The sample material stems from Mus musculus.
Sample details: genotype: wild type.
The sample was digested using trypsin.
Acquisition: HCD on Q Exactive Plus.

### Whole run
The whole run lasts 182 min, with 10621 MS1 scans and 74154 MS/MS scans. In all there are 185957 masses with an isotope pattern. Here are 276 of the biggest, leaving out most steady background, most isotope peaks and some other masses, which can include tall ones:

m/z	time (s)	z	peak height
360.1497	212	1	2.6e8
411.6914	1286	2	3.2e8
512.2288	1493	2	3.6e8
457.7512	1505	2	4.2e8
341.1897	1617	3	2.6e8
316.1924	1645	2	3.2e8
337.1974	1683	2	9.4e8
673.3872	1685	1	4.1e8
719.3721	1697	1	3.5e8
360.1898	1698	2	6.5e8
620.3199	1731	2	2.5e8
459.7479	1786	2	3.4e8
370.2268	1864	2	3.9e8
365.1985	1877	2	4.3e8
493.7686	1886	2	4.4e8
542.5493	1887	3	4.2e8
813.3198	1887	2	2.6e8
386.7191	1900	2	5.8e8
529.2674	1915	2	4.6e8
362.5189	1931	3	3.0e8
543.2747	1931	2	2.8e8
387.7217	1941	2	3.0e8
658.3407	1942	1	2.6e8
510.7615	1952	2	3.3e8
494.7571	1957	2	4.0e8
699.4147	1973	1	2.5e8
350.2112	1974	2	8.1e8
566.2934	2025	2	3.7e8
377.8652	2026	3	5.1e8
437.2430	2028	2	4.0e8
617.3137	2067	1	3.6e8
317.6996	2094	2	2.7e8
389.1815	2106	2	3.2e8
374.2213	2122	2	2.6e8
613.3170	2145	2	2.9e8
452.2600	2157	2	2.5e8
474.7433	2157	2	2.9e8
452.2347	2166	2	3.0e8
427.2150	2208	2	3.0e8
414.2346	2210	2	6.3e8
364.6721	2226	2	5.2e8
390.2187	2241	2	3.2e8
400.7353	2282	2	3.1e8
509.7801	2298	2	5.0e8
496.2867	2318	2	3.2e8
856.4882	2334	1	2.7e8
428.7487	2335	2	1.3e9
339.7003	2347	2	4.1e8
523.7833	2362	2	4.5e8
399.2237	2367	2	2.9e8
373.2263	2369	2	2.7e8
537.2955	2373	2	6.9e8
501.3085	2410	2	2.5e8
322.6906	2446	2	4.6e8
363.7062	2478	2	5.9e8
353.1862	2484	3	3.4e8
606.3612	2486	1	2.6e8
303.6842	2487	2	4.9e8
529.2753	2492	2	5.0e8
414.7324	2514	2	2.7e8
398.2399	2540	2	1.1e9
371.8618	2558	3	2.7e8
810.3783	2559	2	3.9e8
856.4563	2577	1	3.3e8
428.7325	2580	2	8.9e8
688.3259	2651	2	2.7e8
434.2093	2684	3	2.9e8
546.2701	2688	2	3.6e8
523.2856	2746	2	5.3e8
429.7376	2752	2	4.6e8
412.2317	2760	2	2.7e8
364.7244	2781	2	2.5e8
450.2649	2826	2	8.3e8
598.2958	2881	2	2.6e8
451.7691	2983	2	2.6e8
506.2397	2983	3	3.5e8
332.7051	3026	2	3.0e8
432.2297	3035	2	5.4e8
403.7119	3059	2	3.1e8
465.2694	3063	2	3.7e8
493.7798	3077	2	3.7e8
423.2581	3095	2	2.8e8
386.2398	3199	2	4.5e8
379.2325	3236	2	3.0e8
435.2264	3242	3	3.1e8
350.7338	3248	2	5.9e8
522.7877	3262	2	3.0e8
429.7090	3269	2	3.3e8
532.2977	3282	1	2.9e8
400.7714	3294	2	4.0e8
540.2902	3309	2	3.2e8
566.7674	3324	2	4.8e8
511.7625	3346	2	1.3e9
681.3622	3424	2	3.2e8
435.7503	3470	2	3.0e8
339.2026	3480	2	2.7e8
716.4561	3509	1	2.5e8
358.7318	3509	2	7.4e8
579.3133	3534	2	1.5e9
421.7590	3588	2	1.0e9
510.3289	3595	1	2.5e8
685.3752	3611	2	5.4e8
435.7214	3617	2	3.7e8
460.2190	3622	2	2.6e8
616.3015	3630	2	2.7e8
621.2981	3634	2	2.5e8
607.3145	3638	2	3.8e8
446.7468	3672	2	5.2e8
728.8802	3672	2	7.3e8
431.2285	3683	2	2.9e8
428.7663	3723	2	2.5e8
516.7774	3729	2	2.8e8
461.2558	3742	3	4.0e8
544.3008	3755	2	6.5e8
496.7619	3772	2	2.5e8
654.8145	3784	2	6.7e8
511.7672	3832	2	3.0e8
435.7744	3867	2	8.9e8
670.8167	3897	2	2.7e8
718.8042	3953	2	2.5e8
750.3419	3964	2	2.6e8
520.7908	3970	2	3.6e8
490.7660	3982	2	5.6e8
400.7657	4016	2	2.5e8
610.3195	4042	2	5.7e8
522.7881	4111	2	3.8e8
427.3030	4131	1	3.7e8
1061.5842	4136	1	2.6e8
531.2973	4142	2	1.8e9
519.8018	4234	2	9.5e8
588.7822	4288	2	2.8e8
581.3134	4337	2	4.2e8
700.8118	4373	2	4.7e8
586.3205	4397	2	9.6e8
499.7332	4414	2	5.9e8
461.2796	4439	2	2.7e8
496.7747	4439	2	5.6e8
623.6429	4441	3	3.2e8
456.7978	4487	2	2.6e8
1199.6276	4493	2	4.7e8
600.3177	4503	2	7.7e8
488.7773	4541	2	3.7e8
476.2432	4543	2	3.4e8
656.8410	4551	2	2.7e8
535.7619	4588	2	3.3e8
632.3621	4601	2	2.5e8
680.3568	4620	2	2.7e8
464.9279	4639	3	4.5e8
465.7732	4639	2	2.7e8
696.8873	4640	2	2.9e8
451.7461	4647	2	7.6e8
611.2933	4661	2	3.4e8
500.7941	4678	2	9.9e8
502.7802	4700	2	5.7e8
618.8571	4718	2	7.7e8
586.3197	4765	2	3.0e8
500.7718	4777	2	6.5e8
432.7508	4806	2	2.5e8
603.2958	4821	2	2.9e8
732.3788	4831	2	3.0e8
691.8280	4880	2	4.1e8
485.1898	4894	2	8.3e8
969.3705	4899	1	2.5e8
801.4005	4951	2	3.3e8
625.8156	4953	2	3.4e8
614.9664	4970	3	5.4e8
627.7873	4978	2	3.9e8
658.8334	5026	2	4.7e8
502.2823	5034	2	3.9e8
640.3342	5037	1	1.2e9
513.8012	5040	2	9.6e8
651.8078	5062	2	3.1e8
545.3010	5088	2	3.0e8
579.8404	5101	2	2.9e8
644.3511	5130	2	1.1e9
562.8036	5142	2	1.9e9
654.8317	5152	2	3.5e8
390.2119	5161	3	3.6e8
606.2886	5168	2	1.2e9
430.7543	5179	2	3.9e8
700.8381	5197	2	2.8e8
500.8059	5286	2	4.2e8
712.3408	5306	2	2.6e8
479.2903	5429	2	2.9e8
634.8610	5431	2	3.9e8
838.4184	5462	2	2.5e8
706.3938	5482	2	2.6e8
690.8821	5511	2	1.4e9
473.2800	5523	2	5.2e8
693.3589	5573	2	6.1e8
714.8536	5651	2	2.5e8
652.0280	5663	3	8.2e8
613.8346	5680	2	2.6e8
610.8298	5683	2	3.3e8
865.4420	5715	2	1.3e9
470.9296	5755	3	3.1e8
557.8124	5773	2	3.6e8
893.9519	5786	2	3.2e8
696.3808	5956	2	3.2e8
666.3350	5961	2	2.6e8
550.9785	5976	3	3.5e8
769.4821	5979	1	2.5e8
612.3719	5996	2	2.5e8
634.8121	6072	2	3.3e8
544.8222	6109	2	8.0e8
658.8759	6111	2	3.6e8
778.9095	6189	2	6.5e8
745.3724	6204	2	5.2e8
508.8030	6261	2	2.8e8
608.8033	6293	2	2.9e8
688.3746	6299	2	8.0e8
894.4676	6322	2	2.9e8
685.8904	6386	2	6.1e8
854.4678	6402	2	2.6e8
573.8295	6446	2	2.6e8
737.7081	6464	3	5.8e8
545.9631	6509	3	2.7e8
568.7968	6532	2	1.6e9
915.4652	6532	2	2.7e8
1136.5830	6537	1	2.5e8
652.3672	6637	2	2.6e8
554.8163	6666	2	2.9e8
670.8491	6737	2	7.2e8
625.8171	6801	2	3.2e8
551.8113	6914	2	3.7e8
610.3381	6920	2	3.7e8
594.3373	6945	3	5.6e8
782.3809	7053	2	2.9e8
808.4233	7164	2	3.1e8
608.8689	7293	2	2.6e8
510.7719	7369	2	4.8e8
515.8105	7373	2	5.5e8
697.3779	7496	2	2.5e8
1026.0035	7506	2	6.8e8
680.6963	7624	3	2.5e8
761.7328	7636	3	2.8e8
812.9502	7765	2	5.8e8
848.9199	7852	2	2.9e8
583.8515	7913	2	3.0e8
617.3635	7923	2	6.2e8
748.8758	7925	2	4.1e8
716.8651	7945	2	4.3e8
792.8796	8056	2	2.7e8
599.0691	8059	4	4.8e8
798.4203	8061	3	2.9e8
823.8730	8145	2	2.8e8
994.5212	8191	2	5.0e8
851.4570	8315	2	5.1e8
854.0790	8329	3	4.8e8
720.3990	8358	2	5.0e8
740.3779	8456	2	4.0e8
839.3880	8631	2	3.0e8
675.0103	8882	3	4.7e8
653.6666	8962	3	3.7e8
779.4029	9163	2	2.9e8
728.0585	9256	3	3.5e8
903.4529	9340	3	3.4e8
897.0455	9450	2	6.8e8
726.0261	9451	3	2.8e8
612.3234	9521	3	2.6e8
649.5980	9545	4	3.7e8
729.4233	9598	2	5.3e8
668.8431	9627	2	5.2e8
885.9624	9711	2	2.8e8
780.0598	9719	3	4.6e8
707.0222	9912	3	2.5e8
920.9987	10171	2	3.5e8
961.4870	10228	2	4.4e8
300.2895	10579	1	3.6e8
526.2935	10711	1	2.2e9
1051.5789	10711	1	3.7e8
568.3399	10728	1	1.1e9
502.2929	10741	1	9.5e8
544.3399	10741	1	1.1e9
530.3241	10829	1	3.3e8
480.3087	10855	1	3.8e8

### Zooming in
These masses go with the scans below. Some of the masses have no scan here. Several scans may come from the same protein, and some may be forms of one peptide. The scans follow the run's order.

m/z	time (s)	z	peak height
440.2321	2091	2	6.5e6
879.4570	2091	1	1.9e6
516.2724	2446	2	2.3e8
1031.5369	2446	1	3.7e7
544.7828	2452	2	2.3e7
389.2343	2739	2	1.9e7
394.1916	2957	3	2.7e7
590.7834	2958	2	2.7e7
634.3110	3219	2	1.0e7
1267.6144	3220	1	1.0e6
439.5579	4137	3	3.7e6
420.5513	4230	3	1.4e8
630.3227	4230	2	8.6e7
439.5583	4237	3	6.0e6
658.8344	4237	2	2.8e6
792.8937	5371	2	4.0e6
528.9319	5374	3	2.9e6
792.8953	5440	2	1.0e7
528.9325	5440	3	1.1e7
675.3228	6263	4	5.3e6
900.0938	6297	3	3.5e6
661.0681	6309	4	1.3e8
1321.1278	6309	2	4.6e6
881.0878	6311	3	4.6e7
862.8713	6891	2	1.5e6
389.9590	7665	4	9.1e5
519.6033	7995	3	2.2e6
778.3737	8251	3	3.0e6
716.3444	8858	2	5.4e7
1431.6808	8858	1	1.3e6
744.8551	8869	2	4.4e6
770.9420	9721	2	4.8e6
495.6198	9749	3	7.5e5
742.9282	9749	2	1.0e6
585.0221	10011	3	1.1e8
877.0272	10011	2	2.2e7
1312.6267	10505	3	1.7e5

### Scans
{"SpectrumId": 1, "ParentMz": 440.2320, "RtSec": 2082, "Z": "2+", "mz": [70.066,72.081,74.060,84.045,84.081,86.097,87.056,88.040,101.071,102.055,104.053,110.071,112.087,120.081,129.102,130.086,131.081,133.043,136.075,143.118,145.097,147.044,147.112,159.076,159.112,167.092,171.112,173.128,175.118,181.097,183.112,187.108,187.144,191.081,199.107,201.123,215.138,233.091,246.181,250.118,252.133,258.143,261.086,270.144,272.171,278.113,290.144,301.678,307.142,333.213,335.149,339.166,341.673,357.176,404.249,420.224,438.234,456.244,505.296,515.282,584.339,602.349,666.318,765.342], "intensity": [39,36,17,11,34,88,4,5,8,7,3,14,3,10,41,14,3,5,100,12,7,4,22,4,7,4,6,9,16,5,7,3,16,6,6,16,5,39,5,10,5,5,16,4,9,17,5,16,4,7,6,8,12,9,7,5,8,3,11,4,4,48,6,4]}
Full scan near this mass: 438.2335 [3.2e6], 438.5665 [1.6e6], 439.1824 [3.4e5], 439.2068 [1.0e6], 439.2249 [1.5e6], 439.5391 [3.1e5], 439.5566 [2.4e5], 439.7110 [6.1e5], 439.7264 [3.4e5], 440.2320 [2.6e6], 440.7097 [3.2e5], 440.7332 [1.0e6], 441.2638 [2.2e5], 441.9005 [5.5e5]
Peaks accounted for: 70.066 = P immonium; 72.081 = V immonium; 74.060 = T immonium; 84.081 = K-NH3 immonium; 87.056 = N immonium; 129.102 = y1-H2O; 130.086 = y1-NH3; 131.081 = internal-AS-CO; 136.075 = Y immonium; 147.112 = y1; 159.076 = internal-AS; 159.112 = internal-SV-CO; 171.112 = internal-PT-CO; 181.097 = internal-PT-H2O; 187.108 = internal-SV; 199.107 = internal-PT; 246.181 = y2; 250.118 = a2; 252.133 = internal-PTA-H2O; 258.143 = internal-ASV; 261.086 = b2-NH3; 270.144 = internal-PTA; 278.113 = b2; 301.678 = y6(2+); 333.213 = y3; 357.176 = internal-PTAS; 404.249 = y4; 456.244 = internal-PTASV; 505.296 = y5; 584.339 = y6-H2O; 602.349 = y6
Candidates:
#1 YNPTASVK 0.99
Protein: Hexokinase-1 (Hk1, P17710)

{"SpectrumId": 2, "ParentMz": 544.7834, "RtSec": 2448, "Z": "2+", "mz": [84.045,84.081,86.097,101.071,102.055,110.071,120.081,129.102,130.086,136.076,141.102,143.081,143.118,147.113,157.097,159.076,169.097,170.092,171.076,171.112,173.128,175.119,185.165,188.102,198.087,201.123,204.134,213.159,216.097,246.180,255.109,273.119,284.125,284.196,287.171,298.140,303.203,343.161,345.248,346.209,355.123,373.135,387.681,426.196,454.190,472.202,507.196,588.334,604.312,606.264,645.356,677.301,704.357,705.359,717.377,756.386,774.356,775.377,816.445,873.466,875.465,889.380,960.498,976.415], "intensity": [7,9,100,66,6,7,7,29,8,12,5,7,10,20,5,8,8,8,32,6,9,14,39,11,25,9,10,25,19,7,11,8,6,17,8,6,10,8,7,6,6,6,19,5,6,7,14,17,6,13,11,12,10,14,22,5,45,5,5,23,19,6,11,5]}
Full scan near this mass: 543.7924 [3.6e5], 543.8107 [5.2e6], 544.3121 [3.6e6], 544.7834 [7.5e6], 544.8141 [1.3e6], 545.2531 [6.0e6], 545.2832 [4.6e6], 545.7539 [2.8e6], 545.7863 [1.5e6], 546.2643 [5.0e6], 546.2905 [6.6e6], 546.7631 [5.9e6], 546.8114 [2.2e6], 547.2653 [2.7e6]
Peaks accounted for: 84.045 = E-H2O immonium; 84.081 = K-NH3 immonium; 101.071 = a1; 102.055 = E immonium; 129.102 = y1-H2O; 130.086 = y1-NH3; 147.113 = y1; 188.102 = a2; 198.087 = b2-H2O; 216.097 = b2; 246.180 = y2; 255.109 = b3-H2O; 273.119 = b3; 343.161 = internal-GVEG; 345.248 = y3; 373.135 = internal-EGAD; 588.334 = y6; 717.377 = y7; 816.445 = y8; 873.466 = y9; 960.498 = y10
Candidates:
#1 [+57.0215]-ASGVEGADVVK 0.80
Protein: Hexokinase-1 (Hk1, P17710), if the peptide is right

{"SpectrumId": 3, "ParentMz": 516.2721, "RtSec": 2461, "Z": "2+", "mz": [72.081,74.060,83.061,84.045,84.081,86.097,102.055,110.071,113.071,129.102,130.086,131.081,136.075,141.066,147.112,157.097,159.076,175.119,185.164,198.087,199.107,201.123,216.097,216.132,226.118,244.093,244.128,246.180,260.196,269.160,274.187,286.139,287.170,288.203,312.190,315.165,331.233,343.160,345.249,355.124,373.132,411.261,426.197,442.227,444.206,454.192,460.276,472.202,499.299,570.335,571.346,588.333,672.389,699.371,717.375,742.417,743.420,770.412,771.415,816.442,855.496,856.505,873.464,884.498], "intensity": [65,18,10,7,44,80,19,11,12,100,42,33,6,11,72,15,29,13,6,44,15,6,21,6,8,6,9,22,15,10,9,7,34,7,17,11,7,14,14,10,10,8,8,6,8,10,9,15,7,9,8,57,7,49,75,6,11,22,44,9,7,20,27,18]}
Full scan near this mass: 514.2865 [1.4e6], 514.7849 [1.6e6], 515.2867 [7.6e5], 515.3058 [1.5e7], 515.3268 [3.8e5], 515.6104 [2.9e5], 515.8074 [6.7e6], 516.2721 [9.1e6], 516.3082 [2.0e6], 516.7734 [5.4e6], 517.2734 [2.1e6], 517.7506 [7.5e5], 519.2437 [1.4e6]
Peaks accounted for: 72.081 = V immonium; 84.045 = E-H2O immonium; 84.081 = K-NH3 immonium; 102.055 = E immonium; 129.102 = y1-H2O; 130.086 = y1-NH3; 131.081 = a2; 141.066 = b2-H2O; 147.112 = y1; 157.097 = internal-GV; 159.076 = b2; 198.087 = b3-H2O; 216.097 = b3; 226.118 = internal-SGV-H2O; 244.093 = internal-GAD; 244.128 = internal-SGV; 246.180 = y2; 286.139 = internal-GVE; 287.170 = a4; 315.165 = b4; 343.160 = internal-GVEG; 345.249 = y3; 373.132 = internal-EGAD; 426.197 = b5-H2O; 444.206 = b5; 460.276 = y4; 588.333 = y6; 699.371 = y7-H2O; 717.375 = y7; 816.442 = y8; 873.464 = y9
Candidates:
#1 ASGVEGADVVK 0.99
Protein: Hexokinase-1 (Hk1, P17710)

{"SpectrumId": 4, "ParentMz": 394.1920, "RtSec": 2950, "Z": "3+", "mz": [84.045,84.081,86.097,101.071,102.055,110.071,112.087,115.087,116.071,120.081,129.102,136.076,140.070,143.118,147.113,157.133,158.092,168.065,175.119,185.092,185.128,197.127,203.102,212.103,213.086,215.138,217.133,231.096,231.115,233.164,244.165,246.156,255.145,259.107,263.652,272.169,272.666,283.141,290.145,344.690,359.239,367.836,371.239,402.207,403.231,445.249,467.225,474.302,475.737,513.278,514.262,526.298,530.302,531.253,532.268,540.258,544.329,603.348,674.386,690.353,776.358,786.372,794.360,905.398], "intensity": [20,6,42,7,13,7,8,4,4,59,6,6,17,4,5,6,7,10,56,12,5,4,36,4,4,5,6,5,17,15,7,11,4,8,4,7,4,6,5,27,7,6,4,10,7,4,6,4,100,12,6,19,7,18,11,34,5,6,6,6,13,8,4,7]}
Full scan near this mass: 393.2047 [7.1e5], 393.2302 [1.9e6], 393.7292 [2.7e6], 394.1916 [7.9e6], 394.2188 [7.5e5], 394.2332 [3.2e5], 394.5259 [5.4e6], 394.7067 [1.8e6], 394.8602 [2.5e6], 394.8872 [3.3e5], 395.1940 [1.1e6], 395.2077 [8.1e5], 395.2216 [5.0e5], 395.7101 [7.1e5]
Peaks accounted for: 84.045 = E-H2O immonium; 86.097 = L/I immonium; 102.055 = E immonium; 112.087 = R-NH3 immonium; 120.081 = F immonium; 158.092 = y1-NH3; 175.119 = y1; 203.102 = a2; 213.086 = b2-H2O; 231.096 = b2; 290.145 = y2; 344.690 = y5(2+); 402.207 = y6(2+); 403.231 = y3; 467.225 = y7-NH3(2+); 475.737 = y7(2+); 514.262 = y4-H2O; 531.253 = y8-H2O(2+); 532.268 = y4; 540.258 = y8(2+); 786.372 = y6-NH3
Candidates:
#1 TEFDRELDR 0.99
Protein: Hexokinase-1 (Hk1, P17710)

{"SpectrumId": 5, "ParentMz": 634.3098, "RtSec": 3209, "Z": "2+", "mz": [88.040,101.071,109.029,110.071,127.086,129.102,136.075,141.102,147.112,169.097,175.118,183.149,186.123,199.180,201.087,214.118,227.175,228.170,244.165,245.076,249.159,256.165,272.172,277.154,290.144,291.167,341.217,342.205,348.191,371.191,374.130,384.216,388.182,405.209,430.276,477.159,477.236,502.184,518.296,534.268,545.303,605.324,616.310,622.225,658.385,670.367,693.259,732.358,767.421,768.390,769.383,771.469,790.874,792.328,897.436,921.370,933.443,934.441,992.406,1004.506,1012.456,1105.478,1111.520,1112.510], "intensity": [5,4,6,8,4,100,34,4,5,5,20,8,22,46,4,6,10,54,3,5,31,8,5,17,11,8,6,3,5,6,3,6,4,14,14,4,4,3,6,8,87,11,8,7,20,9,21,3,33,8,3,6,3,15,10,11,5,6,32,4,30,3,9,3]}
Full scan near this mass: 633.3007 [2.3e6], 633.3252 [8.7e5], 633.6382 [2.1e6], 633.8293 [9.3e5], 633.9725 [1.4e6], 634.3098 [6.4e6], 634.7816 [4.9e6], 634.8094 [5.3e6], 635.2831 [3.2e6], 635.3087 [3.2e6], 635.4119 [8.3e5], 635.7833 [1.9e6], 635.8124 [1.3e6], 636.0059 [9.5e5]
Peaks accounted for: 88.040 = D immonium; 129.102 = a1; 136.075 = Y immonium; 147.112 = y1; 186.123 = y2-H2O; 228.170 = a2; 256.165 = b2; 291.167 = y3; 371.191 = b3; 388.182 = y4-NH3; 405.209 = y4; 518.296 = y5; 605.324 = y6; 768.390 = y7; 897.436 = y8; 1012.456 = y9; 1111.520 = y10
Candidates:
#1 [+57.0215]-VVDEYSLNSGK 0.90
Protein: Hexokinase-1 (Hk1, P17710)

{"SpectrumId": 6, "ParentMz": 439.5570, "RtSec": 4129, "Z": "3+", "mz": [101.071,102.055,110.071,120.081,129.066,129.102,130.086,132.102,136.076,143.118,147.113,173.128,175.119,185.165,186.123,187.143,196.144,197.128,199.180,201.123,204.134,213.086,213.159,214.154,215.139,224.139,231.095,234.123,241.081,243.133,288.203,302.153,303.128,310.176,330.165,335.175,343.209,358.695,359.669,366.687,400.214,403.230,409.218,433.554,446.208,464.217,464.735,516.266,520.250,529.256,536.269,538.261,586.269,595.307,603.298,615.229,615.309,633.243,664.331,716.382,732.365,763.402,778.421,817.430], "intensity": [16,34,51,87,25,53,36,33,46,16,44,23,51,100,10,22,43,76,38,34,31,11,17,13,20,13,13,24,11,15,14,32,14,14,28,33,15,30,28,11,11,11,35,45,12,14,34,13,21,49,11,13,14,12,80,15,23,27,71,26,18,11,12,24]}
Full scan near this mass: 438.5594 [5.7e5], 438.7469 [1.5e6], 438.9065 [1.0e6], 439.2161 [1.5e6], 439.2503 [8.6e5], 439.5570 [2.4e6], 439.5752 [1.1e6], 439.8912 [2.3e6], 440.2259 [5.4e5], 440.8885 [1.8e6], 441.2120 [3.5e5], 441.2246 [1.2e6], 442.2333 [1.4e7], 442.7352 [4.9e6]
Peaks accounted for: 101.071 = a1; 102.055 = E immonium; 110.071 = H immonium; 120.081 = F immonium; 175.119 = y1; 214.154 = a2; 224.139 = b2-H2O; 302.153 = y4(2+); 358.695 = y5(2+); 400.214 = y6-H2O(2+); 409.218 = y6(2+); 433.554 = parent-H2O(3+); 464.735 = y7-H2O(2+); 516.266 = y3; 529.256 = y8-H2O(2+); 538.261 = y8(2+); 586.269 = y4-NH3; 603.298 = y4; 716.382 = y5; 817.430 = y6
Candidates:
#1 QIEETLSH[+57.0215]FR 0.75
Protein: Hexokinase-1 (Hk1, P17710), if the peptide is right

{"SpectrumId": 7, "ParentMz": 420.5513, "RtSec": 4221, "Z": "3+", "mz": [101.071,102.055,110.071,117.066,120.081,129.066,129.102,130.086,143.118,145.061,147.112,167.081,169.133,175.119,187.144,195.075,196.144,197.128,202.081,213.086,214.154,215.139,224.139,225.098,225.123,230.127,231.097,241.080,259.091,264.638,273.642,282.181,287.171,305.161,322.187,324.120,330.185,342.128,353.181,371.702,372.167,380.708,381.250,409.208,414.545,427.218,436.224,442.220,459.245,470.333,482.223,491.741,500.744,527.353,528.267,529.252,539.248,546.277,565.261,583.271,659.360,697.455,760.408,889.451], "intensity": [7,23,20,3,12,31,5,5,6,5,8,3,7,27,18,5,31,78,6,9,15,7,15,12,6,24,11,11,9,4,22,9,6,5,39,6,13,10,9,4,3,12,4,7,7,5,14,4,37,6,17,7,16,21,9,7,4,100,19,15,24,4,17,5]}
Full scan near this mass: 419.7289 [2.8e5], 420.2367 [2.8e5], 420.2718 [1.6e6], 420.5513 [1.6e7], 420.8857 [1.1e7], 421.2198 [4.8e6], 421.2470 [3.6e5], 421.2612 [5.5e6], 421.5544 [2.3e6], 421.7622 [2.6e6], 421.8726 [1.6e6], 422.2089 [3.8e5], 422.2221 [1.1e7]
Peaks accounted for: 101.071 = a1; 102.055 = E immonium; 110.071 = H immonium; 120.081 = F immonium; 175.119 = y1; 187.144 = internal-TL-CO; 197.128 = internal-TL-H2O; 213.086 = internal-ET-H2O; 214.154 = a2; 215.139 = internal-TL; 224.139 = b2-H2O; 225.098 = internal-SH; 225.123 = b2-NH3; 230.127 = y3(2+); 231.097 = internal-ET; 241.080 = internal-EE-H2O; 259.091 = internal-EE; 264.638 = y4-H2O(2+); 273.642 = y4(2+); 305.161 = y2-NH3; 322.187 = y2; 330.185 = y5(2+); 353.181 = b3-H2O; 371.702 = y6-H2O(2+); 372.167 = internal-SHF; 380.708 = y6(2+); 414.545 = parent-H2O(3+); 436.224 = y7-H2O(2+); 442.220 = y3-NH3; 459.245 = y3; 482.223 = b4-H2O; 500.744 = y8-H2O(2+); 528.267 = y4-H2O; 529.252 = y4-NH3; 546.277 = y4; 583.271 = b5-H2O; 659.360 = y5; 760.408 = y6; 889.451 = y7
Candidates:
#1 QIEETLSHFR 0.99
Protein: Hexokinase-1 (Hk1, P17710)

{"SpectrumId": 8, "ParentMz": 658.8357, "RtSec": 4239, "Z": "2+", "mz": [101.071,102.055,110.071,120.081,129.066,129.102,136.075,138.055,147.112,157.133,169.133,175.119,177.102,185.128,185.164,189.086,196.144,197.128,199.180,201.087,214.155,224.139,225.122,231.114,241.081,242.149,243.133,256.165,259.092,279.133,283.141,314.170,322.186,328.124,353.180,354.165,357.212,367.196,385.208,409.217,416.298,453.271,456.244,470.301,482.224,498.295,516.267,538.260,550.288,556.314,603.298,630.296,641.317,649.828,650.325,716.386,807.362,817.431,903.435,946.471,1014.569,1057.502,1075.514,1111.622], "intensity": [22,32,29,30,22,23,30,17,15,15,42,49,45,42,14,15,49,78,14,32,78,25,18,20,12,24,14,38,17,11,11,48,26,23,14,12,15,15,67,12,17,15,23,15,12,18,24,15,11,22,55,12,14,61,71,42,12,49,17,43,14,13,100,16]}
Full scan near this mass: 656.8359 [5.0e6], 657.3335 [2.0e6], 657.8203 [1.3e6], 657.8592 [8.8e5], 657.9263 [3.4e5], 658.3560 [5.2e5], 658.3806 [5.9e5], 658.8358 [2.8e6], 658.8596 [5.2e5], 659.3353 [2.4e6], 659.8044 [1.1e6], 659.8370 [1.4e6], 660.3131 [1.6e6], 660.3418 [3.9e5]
Compared with scan 7, the neutral mass is about 57.02 Da heavier. Recurring here: that scan's y1 and y2. Shifted by that mass, divided by the ion's charge: that scan's y3 to 516.267, y4 to 603.298, y5 to 716.386, y6 to 817.431, y6(2+) to 409.217.
Peaks accounted for: 101.071 = a1; 102.055 = E immonium; 110.071 = H immonium; 120.081 = F immonium; 175.119 = y1; 214.155 = a2; 224.139 = b2-H2O; 225.122 = b2-NH3; 241.081 = internal-EE-H2O; 242.149 = b2; 243.133 = internal-IE; 259.092 = internal-EE; 322.186 = y2; 353.180 = b3-H2O; 354.165 = b3-NH3; 409.217 = y6(2+); 482.224 = b4-H2O; 516.267 = y3; 538.260 = y8(2+); 603.298 = y4; 649.828 = parent-H2O(2+); 650.325 = parent-NH3(2+); 716.386 = y5; 817.431 = y6; 946.471 = y7; 1057.502 = y8-H2O; 1075.514 = y8
Candidates:
#1 QIEETLSH[+57.0215]FR 0.90
Protein: Hexokinase-1 (Hk1, P17710)

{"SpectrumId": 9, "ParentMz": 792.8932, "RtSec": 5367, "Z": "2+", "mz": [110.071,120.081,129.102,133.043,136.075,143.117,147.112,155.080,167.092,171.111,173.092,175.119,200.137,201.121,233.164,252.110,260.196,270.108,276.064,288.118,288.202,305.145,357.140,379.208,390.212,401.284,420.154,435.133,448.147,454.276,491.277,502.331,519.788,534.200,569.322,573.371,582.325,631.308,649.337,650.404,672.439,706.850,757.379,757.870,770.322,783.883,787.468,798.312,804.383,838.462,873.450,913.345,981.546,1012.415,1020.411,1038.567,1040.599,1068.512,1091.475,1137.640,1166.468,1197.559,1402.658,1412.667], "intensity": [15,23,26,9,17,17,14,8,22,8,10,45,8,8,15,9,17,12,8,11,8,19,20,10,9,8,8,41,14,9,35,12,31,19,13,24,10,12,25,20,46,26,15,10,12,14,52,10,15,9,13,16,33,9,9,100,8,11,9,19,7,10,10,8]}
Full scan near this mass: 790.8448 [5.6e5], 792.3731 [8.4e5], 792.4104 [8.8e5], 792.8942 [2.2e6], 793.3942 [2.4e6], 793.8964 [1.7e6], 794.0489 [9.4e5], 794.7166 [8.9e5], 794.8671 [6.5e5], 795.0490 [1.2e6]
Peaks accounted for: 110.071 = H immonium; 133.043 = C(cam) immonium; 143.117 = internal-VA-CO; 155.080 = b2-H2O; 171.111 = internal-VA; 173.092 = b2; 175.119 = y1; 252.110 = internal-GH[+57.0215]; 270.108 = b3-H2O; 276.064 = internal-DC[+57.0215]; 288.118 = b3; 288.202 = y2; 401.284 = y3; 420.154 = a4; 448.147 = b4; 491.277 = y8(2+); 502.331 = y4; 519.788 = y9(2+); 569.322 = y10(2+); 573.371 = y5; 649.337 = y11(2+); 672.439 = y6; 706.850 = y12(2+); 757.379 = y13(2+); 770.322 = a7; 783.883 = parent-H2O(2+); 787.468 = y7; 798.312 = b7; 913.345 = b8; 981.546 = y8; 1012.415 = b9; 1038.567 = y9; 1137.640 = y10
Candidates:
#1 ATDC[+57.0215]VGH[+57.0215]DVATLLR 0.90
Protein: Hexokinase-1 (Hk1, P17710)

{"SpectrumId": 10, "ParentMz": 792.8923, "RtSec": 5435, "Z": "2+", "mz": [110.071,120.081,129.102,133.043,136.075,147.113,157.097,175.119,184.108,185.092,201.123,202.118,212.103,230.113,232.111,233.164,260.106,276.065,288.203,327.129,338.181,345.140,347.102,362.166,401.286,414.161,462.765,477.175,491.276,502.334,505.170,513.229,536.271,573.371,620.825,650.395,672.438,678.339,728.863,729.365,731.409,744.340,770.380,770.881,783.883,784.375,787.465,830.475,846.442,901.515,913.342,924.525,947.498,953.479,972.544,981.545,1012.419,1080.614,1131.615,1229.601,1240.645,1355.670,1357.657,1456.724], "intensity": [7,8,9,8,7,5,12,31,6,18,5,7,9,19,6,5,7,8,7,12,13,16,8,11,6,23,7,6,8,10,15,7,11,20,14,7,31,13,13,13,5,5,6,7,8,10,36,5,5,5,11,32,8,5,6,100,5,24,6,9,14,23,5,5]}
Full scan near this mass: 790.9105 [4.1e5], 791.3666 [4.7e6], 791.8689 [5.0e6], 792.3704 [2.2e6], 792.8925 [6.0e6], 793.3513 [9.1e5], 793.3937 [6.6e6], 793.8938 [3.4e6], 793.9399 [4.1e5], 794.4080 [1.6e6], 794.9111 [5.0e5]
The same precursor as scan 9. A modification may sit on another residue here, which would move the fragments between the two sites. Recurring here: scan 9's b9, y1, y2, y3, y4, y5, y6 and y7.
Peaks accounted for: 110.071 = H immonium; 129.102 = internal-VG-CO; 133.043 = C(cam) immonium; 157.097 = internal-VG; 175.119 = y1; 202.118 = a2; 212.103 = b2-H2O; 230.113 = b2; 232.111 = internal-C[+57.0215]V-CO; 260.106 = internal-C[+57.0215]V; 276.065 = internal-DC[+57.0215]; 288.203 = y2; 327.129 = b3-H2O; 345.140 = b3; 401.286 = y3; 462.765 = y8(2+); 477.175 = a4; 491.276 = y9(2+); 502.334 = y4; 505.170 = b4; 573.371 = y5; 620.825 = y11(2+); 672.438 = y6; 678.339 = y12(2+); 728.863 = y13(2+); 729.365 = y13(2+) iso1; 783.883 = parent-H2O(2+); 784.375 = parent-NH3(2+); 787.465 = y7; 913.342 = b8; 924.525 = y8; 981.545 = y9; 1012.419 = b9; 1080.614 = y10; 1240.645 = y11; 1355.670 = y12; 1456.724 = y13
Candidates:
#1 [+57.0215]-ATDC[+57.0215]VGHDVATLLR 0.85
Protein: Hexokinase-1 (Hk1, P17710)

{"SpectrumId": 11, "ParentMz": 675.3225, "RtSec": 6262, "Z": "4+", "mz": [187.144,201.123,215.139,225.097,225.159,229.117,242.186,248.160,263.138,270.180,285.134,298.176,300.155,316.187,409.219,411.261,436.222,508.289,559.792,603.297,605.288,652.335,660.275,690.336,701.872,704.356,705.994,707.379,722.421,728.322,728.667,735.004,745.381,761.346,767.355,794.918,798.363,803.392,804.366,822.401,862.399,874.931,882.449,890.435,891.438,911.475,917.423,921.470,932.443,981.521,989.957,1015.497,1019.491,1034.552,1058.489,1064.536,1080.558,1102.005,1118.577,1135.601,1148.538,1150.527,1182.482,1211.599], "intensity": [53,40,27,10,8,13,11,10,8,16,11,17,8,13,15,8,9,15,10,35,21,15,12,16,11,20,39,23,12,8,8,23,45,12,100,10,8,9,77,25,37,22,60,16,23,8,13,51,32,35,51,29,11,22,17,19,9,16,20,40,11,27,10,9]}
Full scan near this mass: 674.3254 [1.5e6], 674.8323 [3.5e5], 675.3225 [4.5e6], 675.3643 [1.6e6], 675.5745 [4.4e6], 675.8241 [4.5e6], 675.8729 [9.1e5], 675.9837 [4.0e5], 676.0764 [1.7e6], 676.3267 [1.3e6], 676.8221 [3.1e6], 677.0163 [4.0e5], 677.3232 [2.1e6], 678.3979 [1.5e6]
Peaks accounted for: none
Candidates: no reliable match

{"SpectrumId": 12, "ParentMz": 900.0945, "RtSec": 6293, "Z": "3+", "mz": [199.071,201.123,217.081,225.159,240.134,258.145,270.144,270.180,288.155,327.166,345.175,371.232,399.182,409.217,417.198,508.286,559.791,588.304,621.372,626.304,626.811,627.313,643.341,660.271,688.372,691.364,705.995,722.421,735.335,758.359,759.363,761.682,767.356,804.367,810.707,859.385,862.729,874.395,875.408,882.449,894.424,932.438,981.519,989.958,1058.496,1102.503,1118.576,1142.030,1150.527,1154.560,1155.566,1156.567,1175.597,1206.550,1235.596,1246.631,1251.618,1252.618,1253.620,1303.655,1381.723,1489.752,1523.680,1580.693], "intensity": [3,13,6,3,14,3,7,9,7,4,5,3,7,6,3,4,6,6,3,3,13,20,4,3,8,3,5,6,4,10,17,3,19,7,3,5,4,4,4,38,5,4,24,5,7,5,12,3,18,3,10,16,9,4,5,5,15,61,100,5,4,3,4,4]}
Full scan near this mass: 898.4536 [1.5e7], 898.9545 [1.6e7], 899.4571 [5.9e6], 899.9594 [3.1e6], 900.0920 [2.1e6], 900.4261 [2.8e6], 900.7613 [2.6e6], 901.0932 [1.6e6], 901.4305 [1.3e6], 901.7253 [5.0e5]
Peaks accounted for: 270.180 = b3; 409.217 = y3; 508.286 = y4; 588.304 = y9(2+); 621.372 = y5; 722.421 = y6; 859.385 = b15(2+); 882.449 = y7; 894.424 = parent-NH3(3+); 932.438 = y15(2+); 981.519 = y8; 989.958 = y16(2+); 1058.496 = y17(2+); 1142.030 = y19-NH3(2+); 1150.527 = y19(2+); 1175.597 = y9; 1206.550 = y20-NH3(2+); 1303.655 = y10; 1489.752 = y12; 1523.680 = b14
Candidates:
#1 LGVEPSHDDC[+57.0215]VSVQH[+57.0215]VC[+57.0215]TIVSFR 0.75
Protein: Hexokinase-1 (Hk1, P17710), if the peptide is right

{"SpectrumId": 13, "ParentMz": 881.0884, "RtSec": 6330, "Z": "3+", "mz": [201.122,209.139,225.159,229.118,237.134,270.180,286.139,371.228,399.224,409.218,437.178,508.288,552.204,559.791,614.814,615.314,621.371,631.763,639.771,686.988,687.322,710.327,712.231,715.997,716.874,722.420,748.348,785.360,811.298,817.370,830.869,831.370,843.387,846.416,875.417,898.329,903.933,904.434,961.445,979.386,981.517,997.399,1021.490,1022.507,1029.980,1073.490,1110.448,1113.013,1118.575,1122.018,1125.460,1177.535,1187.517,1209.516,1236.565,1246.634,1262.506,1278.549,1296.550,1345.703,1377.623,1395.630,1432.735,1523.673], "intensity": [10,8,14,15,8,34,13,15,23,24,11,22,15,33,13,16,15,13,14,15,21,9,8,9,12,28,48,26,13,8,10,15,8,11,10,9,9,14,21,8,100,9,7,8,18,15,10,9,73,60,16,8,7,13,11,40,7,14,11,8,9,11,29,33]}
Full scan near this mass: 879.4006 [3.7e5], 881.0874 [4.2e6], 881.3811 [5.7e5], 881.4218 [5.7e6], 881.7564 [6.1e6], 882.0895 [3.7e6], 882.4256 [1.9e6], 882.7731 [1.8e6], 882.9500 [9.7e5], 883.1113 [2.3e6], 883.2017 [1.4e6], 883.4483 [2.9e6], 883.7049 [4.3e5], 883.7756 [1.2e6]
Peaks accounted for: 201.122 = internal-VE-CO; 209.139 = internal-HV-CO; 229.118 = internal-VE; 237.134 = internal-HV; 270.180 = b3; 286.139 = internal-GVE; 371.228 = a4; 399.224 = b4; 409.218 = y3; 437.178 = internal-PSHD; 508.288 = y4; 552.204 = internal-PSHDD; 559.791 = y9(2+); 614.814 = y10-H2O(2+); 615.314 = y10-H2O(2+) iso1; 621.371 = y5; 639.771 = b12-H2O(2+); 712.231 = internal-PSHDDC[+57.0215]; 716.874 = y12(2+); 722.420 = y6; 830.869 = b15(2+); 831.370 = b15(2+) iso1; 843.387 = y22(3+); 846.416 = y14(2+); 875.417 = parent-NH3(3+); 903.933 = y15(2+); 904.434 = y15(2+) iso1; 961.445 = y16(2+); 981.517 = y8; 1029.980 = y17(2+); 1073.490 = y18(2+); 1110.448 = b10; 1113.013 = y19-H2O(2+); 1118.575 = y9; 1122.018 = y19(2+); 1177.535 = y20-H2O(2+); 1209.516 = b11; 1246.634 = y10; 1278.549 = b12-H2O; 1296.550 = b12; 1345.703 = y11; 1395.630 = b13; 1432.735 = y12; 1523.673 = b14
Candidates:
#1 LGVEPSHDDC[+57.0215]VSVQHVC[+57.0215]TIVSFR 0.99
Protein: Hexokinase-1 (Hk1, P17710)

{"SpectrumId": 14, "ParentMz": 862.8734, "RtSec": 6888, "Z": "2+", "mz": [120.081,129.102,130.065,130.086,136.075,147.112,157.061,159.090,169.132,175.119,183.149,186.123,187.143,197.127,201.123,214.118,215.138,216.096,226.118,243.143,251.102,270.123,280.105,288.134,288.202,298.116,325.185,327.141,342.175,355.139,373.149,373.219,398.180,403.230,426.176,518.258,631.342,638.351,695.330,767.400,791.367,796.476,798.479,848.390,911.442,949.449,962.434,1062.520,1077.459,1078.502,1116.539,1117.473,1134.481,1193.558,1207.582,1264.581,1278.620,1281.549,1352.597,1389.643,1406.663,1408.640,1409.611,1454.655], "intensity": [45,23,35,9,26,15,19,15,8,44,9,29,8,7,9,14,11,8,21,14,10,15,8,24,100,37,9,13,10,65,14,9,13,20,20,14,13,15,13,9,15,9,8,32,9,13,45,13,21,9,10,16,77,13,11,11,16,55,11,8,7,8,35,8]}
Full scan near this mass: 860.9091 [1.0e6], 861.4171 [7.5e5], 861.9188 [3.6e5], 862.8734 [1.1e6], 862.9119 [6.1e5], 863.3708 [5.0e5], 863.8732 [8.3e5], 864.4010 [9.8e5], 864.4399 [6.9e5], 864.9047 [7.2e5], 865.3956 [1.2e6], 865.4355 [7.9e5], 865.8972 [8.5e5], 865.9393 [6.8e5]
Peaks accounted for: 120.081 = F immonium; 159.090 = W immonium; 175.119 = y1; 288.134 = a2; 288.202 = y2; 298.116 = b2-H2O; 355.139 = b3-H2O; 373.149 = b3; 403.230 = y3; 426.176 = b4-H2O; 518.258 = y4; 631.342 = y5; 791.367 = y6; 848.390 = y7; 962.434 = y8; 1077.459 = y9; 1134.481 = y10; 1281.549 = y11; 1352.597 = y12; 1409.611 = y13
Candidates:
#1 EWGAFGDNGC[+57.0215]LDDIR 0.90
#2 EWGAFGDNGC[+57.0215]LDDLR 0.10
These differ only by I and L, which have the same mass.
Protein: Hexokinase-1 (Hk1, P17710) (or a close relative)

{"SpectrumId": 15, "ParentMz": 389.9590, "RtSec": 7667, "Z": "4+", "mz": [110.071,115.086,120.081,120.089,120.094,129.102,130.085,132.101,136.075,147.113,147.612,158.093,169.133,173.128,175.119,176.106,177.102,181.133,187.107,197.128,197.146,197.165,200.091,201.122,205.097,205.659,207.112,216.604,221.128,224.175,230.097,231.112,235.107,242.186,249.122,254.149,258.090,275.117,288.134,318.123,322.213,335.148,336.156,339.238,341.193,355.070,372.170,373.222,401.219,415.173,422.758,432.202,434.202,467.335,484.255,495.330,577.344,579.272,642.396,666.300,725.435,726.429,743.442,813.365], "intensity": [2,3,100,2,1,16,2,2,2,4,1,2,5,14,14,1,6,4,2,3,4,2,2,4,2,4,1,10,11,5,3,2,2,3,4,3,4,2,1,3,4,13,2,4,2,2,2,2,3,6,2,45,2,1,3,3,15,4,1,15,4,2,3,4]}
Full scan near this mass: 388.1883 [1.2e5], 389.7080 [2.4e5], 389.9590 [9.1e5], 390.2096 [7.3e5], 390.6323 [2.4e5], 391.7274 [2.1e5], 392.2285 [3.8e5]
Peaks accounted for: 120.081 = F immonium; 158.093 = y1-NH3; 169.133 = internal-PV-CO; 175.119 = y1; 177.102 = internal-GF-CO; 197.128 = internal-PV; 205.097 = internal-GF; 207.112 = internal-FS-CO; 216.604 = y3(2+); 221.128 = internal-FT-CO; 224.175 = b2-H2O; 230.097 = internal-PC[+57.0215]-CO; 231.112 = internal-FT-H2O; 235.107 = internal-FS; 242.186 = b2; 249.122 = internal-FT; 254.149 = internal-PVG; 258.090 = internal-PC[+57.0215]; 318.123 = y2-NH3; 322.213 = b3-NH3; 335.148 = y2; 336.156 = internal-TFS; 339.238 = b3; 401.219 = internal-PVGF; 415.173 = y3-NH3; 432.202 = y3; 467.335 = a5; 495.330 = b5; 579.272 = y4; 642.396 = b6; 666.300 = y5; 725.435 = b7-H2O; 743.442 = b7; 813.365 = y6
Candidates:
#1 KLPVGFTFSFPC[+57.0215]R with an M+1 precursor 0.99
Protein: Hexokinase-1 (Hk1, P17710)

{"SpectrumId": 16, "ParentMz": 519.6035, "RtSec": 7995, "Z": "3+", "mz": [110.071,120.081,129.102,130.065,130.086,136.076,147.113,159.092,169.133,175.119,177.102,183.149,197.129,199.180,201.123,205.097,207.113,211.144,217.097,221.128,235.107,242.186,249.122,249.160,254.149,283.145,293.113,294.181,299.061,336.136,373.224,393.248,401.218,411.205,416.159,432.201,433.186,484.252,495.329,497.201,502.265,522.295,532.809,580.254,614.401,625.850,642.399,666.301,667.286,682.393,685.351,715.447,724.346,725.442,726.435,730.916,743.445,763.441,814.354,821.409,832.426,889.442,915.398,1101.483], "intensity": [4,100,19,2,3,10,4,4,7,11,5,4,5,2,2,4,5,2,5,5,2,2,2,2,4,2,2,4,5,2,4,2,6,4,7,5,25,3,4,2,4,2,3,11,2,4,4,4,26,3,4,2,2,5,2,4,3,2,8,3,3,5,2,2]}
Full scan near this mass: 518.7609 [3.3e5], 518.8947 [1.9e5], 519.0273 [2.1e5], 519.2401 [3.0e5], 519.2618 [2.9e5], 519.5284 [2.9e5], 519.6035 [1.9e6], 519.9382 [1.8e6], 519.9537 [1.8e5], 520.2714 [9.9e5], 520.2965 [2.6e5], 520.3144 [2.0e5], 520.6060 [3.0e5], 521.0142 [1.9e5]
Peaks accounted for: none
Candidates: unassigned

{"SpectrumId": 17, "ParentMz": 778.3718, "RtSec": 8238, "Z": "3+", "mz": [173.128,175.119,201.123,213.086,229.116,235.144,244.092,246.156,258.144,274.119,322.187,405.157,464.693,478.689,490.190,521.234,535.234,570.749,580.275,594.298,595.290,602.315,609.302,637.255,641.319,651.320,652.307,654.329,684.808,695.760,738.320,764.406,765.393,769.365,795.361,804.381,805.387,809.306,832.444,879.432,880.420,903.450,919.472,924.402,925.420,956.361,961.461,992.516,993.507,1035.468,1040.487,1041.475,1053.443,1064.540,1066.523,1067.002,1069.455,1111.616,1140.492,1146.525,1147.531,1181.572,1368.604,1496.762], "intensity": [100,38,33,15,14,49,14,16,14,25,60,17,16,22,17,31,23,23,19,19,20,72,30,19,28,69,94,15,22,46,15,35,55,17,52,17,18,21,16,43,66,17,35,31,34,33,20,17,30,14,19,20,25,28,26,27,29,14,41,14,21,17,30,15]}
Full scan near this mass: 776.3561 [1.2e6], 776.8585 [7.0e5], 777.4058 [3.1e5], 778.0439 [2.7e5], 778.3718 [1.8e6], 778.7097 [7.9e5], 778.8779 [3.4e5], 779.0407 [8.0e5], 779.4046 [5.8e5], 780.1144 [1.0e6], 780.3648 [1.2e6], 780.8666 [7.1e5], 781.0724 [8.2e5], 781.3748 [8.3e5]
Peaks accounted for: 173.128 = a2; 175.119 = y1; 201.123 = b2; 322.187 = y2; 521.234 = y4-NH3; 595.290 = y5; 652.307 = y6; 654.329 = y12-NH3(2+); 765.393 = y7; 880.420 = y8; 993.507 = y9; 1064.540 = y10; 1067.002 = y20(2+); 1496.762 = y14
Candidates:
#1 SIPDGTEHGDFLALDLGGTN[+0.9840]FR 0.85
Protein: Hexokinase-1 (Hk1, P17710)

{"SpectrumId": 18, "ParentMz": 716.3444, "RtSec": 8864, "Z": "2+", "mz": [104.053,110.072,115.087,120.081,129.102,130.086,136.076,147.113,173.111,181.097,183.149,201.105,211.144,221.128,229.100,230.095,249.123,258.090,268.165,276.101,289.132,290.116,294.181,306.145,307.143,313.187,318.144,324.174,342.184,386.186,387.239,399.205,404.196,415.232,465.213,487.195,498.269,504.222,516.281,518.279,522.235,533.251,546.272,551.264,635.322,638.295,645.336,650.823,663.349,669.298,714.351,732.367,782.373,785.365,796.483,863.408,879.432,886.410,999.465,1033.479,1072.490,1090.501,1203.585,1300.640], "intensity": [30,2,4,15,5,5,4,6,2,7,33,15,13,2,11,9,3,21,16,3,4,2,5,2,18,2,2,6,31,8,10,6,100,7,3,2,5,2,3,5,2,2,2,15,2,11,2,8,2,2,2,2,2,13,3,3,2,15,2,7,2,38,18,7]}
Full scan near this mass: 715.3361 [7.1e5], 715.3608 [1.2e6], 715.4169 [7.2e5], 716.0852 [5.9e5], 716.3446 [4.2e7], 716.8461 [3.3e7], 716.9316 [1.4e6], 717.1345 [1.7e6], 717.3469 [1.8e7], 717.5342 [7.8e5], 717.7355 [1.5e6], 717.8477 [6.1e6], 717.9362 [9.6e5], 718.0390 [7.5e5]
Peaks accounted for: 104.053 = M immonium; 120.081 = F immonium; 129.102 = y1-H2O; 130.086 = y1-NH3; 147.113 = y1; 183.149 = internal-PL-CO; 201.105 = a2; 211.144 = internal-PL; 221.128 = internal-FT-CO; 229.100 = b2; 230.095 = internal-PC[+57.0215]-CO; 249.123 = internal-FT; 258.090 = internal-PC[+57.0215]; 268.165 = internal-PLG; 289.132 = y2-H2O; 290.116 = y2-NH3; 306.145 = internal-GFT; 307.143 = y2; 324.174 = b3-H2O; 342.184 = b3; 386.186 = y3-H2O; 399.205 = b4; 404.196 = y3; 415.232 = internal-PLGF; 516.281 = internal-PLGFT; 518.279 = a5; 533.251 = y4-H2O; 546.272 = b5; 551.264 = y4; 638.295 = y5; 650.823 = y11(2+); 663.349 = internal-PLGFTF; 785.365 = y6; 863.408 = b8-H2O; 886.410 = y7; 1033.479 = y8; 1072.490 = y9-H2O; 1090.501 = y9; 1203.585 = y10; 1300.640 = y11
Candidates:
#1 MPLGFTFSFPC[+57.0215]K 0.99
Protein: Hexokinase-1 (Hk1, P17710)

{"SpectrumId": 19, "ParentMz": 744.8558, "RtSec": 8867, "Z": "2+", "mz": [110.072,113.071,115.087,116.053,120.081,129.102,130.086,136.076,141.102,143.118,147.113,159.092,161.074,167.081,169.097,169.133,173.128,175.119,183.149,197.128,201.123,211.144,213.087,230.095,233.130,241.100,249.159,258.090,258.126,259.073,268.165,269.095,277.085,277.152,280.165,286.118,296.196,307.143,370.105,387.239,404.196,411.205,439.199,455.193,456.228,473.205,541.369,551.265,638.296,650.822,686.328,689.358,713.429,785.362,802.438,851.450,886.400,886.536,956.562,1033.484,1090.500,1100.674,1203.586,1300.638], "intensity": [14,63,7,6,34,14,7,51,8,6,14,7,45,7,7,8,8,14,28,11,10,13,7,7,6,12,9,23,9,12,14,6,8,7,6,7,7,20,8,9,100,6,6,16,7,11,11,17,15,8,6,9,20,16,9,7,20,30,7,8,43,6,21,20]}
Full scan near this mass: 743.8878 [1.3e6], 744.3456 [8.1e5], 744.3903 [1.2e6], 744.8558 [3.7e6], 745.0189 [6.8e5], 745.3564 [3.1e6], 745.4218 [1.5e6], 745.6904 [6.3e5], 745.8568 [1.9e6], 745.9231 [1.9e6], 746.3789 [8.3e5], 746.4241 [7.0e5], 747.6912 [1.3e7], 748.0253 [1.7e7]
Relative to scan 18, the neutral mass is about 57.02 Da heavier. Recurring here: scan 18's y4, y5, y6, y8, y9, y10, y11 and y11(2+). Shifted by that mass: that scan's b2 to 286.118, b4 to 456.228.
Peaks accounted for: 120.081 = F immonium; 129.102 = y1-H2O; 130.086 = y1-NH3; 147.113 = y1; 161.074 = a1; 183.149 = internal-PL-CO; 211.144 = internal-PL; 230.095 = internal-PC[+57.0215]-CO; 258.090 = internal-PC[+57.0215]; 258.126 = a2; 268.165 = internal-PLG; 286.118 = b2; 307.143 = y2; 404.196 = y3; 456.228 = b4; 551.265 = y4; 638.296 = y5; 650.822 = y11(2+); 686.328 = b6-H2O; 785.362 = y6; 1033.484 = y8; 1090.500 = y9; 1203.586 = y10; 1300.638 = y11
Candidates:
#1 [+57.0215]-MPLGFTFSFPC[+57.0215]K 0.80
#2 M[+57.0215]PLGFTFSFPC[+57.0215]K 0.10
Localization is not certain.
Protein: Hexokinase-1 (Hk1, P17710)

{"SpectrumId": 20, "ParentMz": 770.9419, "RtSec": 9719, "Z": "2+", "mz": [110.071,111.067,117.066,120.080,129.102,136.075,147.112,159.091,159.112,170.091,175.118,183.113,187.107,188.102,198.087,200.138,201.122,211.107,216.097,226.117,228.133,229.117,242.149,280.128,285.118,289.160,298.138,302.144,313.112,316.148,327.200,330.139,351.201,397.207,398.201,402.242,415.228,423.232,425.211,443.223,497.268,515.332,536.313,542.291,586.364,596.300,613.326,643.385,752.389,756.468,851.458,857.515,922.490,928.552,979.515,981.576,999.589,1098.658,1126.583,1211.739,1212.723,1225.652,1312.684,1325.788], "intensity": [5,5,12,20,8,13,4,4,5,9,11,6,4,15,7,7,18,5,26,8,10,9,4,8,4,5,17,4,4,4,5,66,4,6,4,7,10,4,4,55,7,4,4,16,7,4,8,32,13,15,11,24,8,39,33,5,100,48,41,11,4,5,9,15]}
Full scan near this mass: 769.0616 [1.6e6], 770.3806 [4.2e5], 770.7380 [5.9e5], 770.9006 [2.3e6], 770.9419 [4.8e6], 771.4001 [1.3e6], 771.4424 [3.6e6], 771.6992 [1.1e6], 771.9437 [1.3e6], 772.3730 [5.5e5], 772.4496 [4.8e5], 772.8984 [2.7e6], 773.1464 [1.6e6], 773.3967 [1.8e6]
Peaks accounted for: 117.066 = a1; 175.118 = y1; 188.102 = a2; 198.087 = b2-H2O; 200.138 = internal-NL-CO; 216.097 = b2; 228.133 = internal-NL; 242.149 = internal-VAA; 289.160 = y2; 302.144 = a3; 313.112 = b3-NH3; 327.200 = internal-NLV; 330.139 = b3; 402.242 = y3; 415.228 = a4; 425.211 = b4-H2O; 443.223 = b4; 515.332 = y4; 542.291 = b5; 586.364 = y5; 596.300 = b6-NH3; 613.326 = b6; 643.385 = y6; 756.468 = y7; 857.515 = y8; 928.552 = y9; 981.576 = y10-H2O; 999.589 = y10; 1098.658 = y11; 1211.739 = y12; 1325.788 = y13
Candidates:
#1 [+57.0215]-SANLVAATLGAILNR 0.70
Protein: Hexokinase-1 (Hk1, P17710), if the peptide is right

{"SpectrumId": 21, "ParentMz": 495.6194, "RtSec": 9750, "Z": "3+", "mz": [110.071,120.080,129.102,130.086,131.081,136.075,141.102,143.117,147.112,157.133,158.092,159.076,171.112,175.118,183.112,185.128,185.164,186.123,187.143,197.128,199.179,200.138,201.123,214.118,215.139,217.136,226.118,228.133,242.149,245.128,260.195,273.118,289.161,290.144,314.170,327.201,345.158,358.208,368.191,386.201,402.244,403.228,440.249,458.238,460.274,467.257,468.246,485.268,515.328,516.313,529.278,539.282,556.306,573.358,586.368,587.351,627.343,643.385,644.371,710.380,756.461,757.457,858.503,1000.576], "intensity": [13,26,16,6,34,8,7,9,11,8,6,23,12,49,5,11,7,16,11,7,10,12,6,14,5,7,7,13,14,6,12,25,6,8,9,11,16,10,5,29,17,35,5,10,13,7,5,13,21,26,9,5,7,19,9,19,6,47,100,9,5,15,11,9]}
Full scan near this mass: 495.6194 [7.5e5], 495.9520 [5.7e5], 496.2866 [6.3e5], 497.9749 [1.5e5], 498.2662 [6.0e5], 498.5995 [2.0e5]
Peaks accounted for: 131.081 = a2; 143.117 = internal-VA-CO; 157.133 = internal-AI-CO; 158.092 = y1-NH3; 159.076 = b2; 171.112 = internal-VA; 175.118 = y1; 185.128 = internal-AI; 187.143 = internal-TL-CO; 197.128 = internal-TL-H2O; 200.138 = internal-NL-CO; 215.139 = internal-TL; 228.133 = internal-NL; 242.149 = internal-VAA; 273.118 = b3; 290.144 = y2; 327.201 = internal-NLV; 358.208 = a4; 368.191 = b4-H2O; 386.201 = b4; 403.228 = y3; 467.257 = b5-H2O; 468.246 = b5-NH3; 485.268 = b5; 516.313 = y4; 539.282 = b6-NH3; 556.306 = b6; 587.351 = y5; 627.343 = b7; 644.371 = y6; 710.380 = b8-H2O; 757.457 = y7; 858.503 = y8; 1000.576 = y10
Candidates:
#1 SANLVAATLGAILN[+0.9840]R 0.95
Protein: Hexokinase-1 (Hk1, P17710)

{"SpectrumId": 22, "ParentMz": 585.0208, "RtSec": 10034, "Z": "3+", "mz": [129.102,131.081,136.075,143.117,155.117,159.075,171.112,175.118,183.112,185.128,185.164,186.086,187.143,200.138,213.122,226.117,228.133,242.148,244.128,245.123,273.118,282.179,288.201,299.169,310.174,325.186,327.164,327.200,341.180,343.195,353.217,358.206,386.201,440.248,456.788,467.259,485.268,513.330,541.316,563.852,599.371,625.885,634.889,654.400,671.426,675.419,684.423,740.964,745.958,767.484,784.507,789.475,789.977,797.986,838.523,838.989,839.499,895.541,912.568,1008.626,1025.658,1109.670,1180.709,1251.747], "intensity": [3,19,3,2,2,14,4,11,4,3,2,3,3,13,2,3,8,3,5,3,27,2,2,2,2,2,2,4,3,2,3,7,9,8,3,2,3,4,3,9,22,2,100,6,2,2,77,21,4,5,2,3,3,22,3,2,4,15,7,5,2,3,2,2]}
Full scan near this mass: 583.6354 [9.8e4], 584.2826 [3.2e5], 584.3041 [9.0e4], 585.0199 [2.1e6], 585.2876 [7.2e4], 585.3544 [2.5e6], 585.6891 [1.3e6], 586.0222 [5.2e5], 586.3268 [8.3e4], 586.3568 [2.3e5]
Relative to scan 21, the neutral mass is about 268.20 Da heavier. The peaks in common include that scan's b2, b3, b4, b5 and y1. Moved by the same mass: scan 21's y3 to 671.426 (y5 here), y4 to 784.507 (y6 here), y6 to 912.568 (y8 here), y7 to 1025.658 (y9 here).
Peaks accounted for: 131.081 = a2; 143.117 = internal-VA-CO; 159.075 = b2; 171.112 = internal-VA; 175.118 = y1; 185.128 = internal-AI; 186.086 = internal-AN; 200.138 = internal-NL-CO; 226.117 = internal-AAT-H2O; 228.133 = internal-NL; 242.148 = internal-VAA; 244.128 = internal-AAT; 245.123 = a3; 273.118 = b3; 288.201 = y2; 299.169 = internal-ANL; 327.200 = internal-NLV; 343.195 = internal-VAAT; 358.206 = a4; 386.201 = b4; 456.788 = y8(2+); 467.259 = b5-H2O; 485.268 = b5; 513.330 = y9(2+); 541.316 = y4-NH3; 563.852 = y10(2+); 599.371 = y11(2+); 625.885 = y12-H2O(2+); 634.889 = y12(2+); 654.400 = y5-NH3; 671.426 = y5; 675.419 = y13-H2O(2+); 684.423 = y13(2+); 740.964 = y14(2+); 767.484 = y6-NH3; 784.507 = y6; 789.475 = y15-NH3(2+); 789.977 = y15-NH3(2+) iso1; 797.986 = y15(2+); 838.523 = y7-NH3; 895.541 = y8-NH3; 912.568 = y8; 1008.626 = y9-NH3; 1025.658 = y9; 1109.670 = y10-NH3; 1180.709 = y11-NH3; 1251.747 = y12-NH3
Candidates:
#1 SANLVAATLGAILNRLR 0.99
Protein: Hexokinase-1 (Hk1, P17710)

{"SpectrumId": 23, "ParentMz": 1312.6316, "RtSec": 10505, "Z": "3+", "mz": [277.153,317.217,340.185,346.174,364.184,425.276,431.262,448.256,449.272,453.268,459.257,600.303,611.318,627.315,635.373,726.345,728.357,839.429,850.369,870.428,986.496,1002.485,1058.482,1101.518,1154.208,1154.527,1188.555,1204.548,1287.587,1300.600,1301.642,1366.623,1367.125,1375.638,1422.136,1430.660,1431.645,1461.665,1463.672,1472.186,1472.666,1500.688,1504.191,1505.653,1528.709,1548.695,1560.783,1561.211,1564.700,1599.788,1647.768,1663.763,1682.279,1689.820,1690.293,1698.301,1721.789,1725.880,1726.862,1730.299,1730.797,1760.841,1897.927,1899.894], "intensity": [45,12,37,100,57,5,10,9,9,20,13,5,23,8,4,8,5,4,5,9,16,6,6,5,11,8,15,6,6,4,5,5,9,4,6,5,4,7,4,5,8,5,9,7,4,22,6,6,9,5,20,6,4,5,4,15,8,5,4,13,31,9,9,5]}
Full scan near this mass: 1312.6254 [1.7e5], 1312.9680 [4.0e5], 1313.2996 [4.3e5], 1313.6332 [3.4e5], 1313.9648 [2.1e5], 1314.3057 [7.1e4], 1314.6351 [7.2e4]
Peaks accounted for: 277.153 = b2; 317.217 = y3; 340.185 = internal-PLE; 346.174 = b3-H2O; 364.184 = b3; 448.256 = y4; 453.268 = internal-IPLE; 459.257 = b4-H2O; 600.303 = internal-PLEIM[+15.9949]; 611.318 = y5; 726.345 = y6; 728.357 = internal-PLEIM[+15.9949]Q; 839.429 = y7; 986.496 = y8; 1101.518 = y9; 1188.555 = y10; 1287.587 = y22(2+); 1301.642 = y11; 1366.623 = y24(2+); 1367.125 = y24(2+) iso1; 1422.136 = y25-NH3(2+); 1430.660 = y25(2+); 1461.665 = y12; 1548.695 = y13; 1599.788 = b15-CH4SO; 1647.768 = y14; 1663.763 = b15; 1698.301 = y30-CH4SO(2+); 1721.789 = y30-NH3(2+); 1730.299 = y30(2+); 1730.797 = y30(2+) iso1; 1760.841 = y15
Candidates:
#1 IYSIPLEIM[+15.9949]QGTGDELFDHIVSC[+57.0215]ISDFLDYMGIK 0.99
Protein: Hexokinase-1 (Hk1, P17710)

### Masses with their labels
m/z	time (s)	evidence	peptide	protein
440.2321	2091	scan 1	YNPTASVK	Hk1
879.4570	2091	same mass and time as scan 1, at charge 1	YNPTASVK	Hk1
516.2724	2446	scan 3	ASGVEGADVVK	Hk1
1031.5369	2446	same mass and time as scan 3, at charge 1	ASGVEGADVVK	Hk1
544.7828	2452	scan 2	[+57.0215]-ASGVEGADVVK (uncertain)	Hk1, if the peptide is right
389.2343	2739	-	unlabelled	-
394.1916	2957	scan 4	TEFDRELDR	Hk1
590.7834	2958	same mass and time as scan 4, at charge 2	TEFDRELDR	Hk1
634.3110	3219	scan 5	[+57.0215]-VVDEYSLNSGK	Hk1
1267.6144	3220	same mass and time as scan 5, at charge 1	[+57.0215]-VVDEYSLNSGK	Hk1
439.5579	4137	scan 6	QIEETLSH[+57.0215]FR (uncertain)	Hk1, if the peptide is right
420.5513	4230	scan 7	QIEETLSHFR	Hk1
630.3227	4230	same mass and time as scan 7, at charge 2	QIEETLSHFR	Hk1
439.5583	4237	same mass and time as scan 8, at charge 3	QIEETLSH[+57.0215]FR	Hk1
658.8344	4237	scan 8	QIEETLSH[+57.0215]FR	Hk1
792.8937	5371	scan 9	ATDC[+57.0215]VGH[+57.0215]DVATLLR	Hk1
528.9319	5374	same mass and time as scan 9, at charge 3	ATDC[+57.0215]VGH[+57.0215]DVATLLR	Hk1
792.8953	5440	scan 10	[+57.0215]-ATDC[+57.0215]VGHDVATLLR	Hk1
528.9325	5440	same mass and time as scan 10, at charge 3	[+57.0215]-ATDC[+57.0215]VGHDVATLLR	Hk1
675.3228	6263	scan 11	unlabelled	-
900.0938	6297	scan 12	LGVEPSHDDC[+57.0215]VSVQH[+57.0215]VC[+57.0215]TIVSFR (uncertain)	Hk1, if the peptide is right
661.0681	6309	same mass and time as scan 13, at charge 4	LGVEPSHDDC[+57.0215]VSVQHVC[+57.0215]TIVSFR	Hk1
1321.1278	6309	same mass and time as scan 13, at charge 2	LGVEPSHDDC[+57.0215]VSVQHVC[+57.0215]TIVSFR	Hk1
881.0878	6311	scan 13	LGVEPSHDDC[+57.0215]VSVQHVC[+57.0215]TIVSFR	Hk1
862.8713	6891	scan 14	EWGAFGDNGC[+57.0215]LDDIR	Hk1 (or a close relative)
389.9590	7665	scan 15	KLPVGFTFSFPC[+57.0215]R with an M+1 precursor	Hk1
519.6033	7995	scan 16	unlabelled	-
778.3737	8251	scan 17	SIPDGTEHGDFLALDLGGTN[+0.9840]FR	Hk1
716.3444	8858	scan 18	MPLGFTFSFPC[+57.0215]K	Hk1
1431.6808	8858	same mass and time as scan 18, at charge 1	MPLGFTFSFPC[+57.0215]K	Hk1
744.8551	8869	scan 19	[+57.0215]-MPLGFTFSFPC[+57.0215]K (site uncertain)	Hk1
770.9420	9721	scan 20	[+57.0215]-SANLVAATLGAILNR (uncertain)	Hk1, if the peptide is right
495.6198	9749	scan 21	SANLVAATLGAILN[+0.9840]R	Hk1
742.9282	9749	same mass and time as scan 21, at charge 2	SANLVAATLGAILN[+0.9840]R	Hk1
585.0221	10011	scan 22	SANLVAATLGAILNRLR	Hk1
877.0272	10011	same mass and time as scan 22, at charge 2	SANLVAATLGAILNRLR	Hk1
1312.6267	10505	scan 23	IYSIPLEIM[+15.9949]QGTGDELFDHIVSC[+57.0215]ISDFLDYMGIK	Hk1

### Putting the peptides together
- Scans 1, 3, 4, 5, 7, 8, 9, 10, 13, 14, 15, 17, 18, 19, 21, 22 and 23: 14 peptides of Hexokinase-1 (Hk1, P17710). These scans cover residues 111-118, 203-215, 233-243, 331-339, 415-454, 525-534, 574-595, 615-648, 652-663, 681-694, 764-778 and 784-794 of its 974 residues. 1 of the peptides could also come from a close relative. Scans 2, 6, 12 and 20 may belong here too.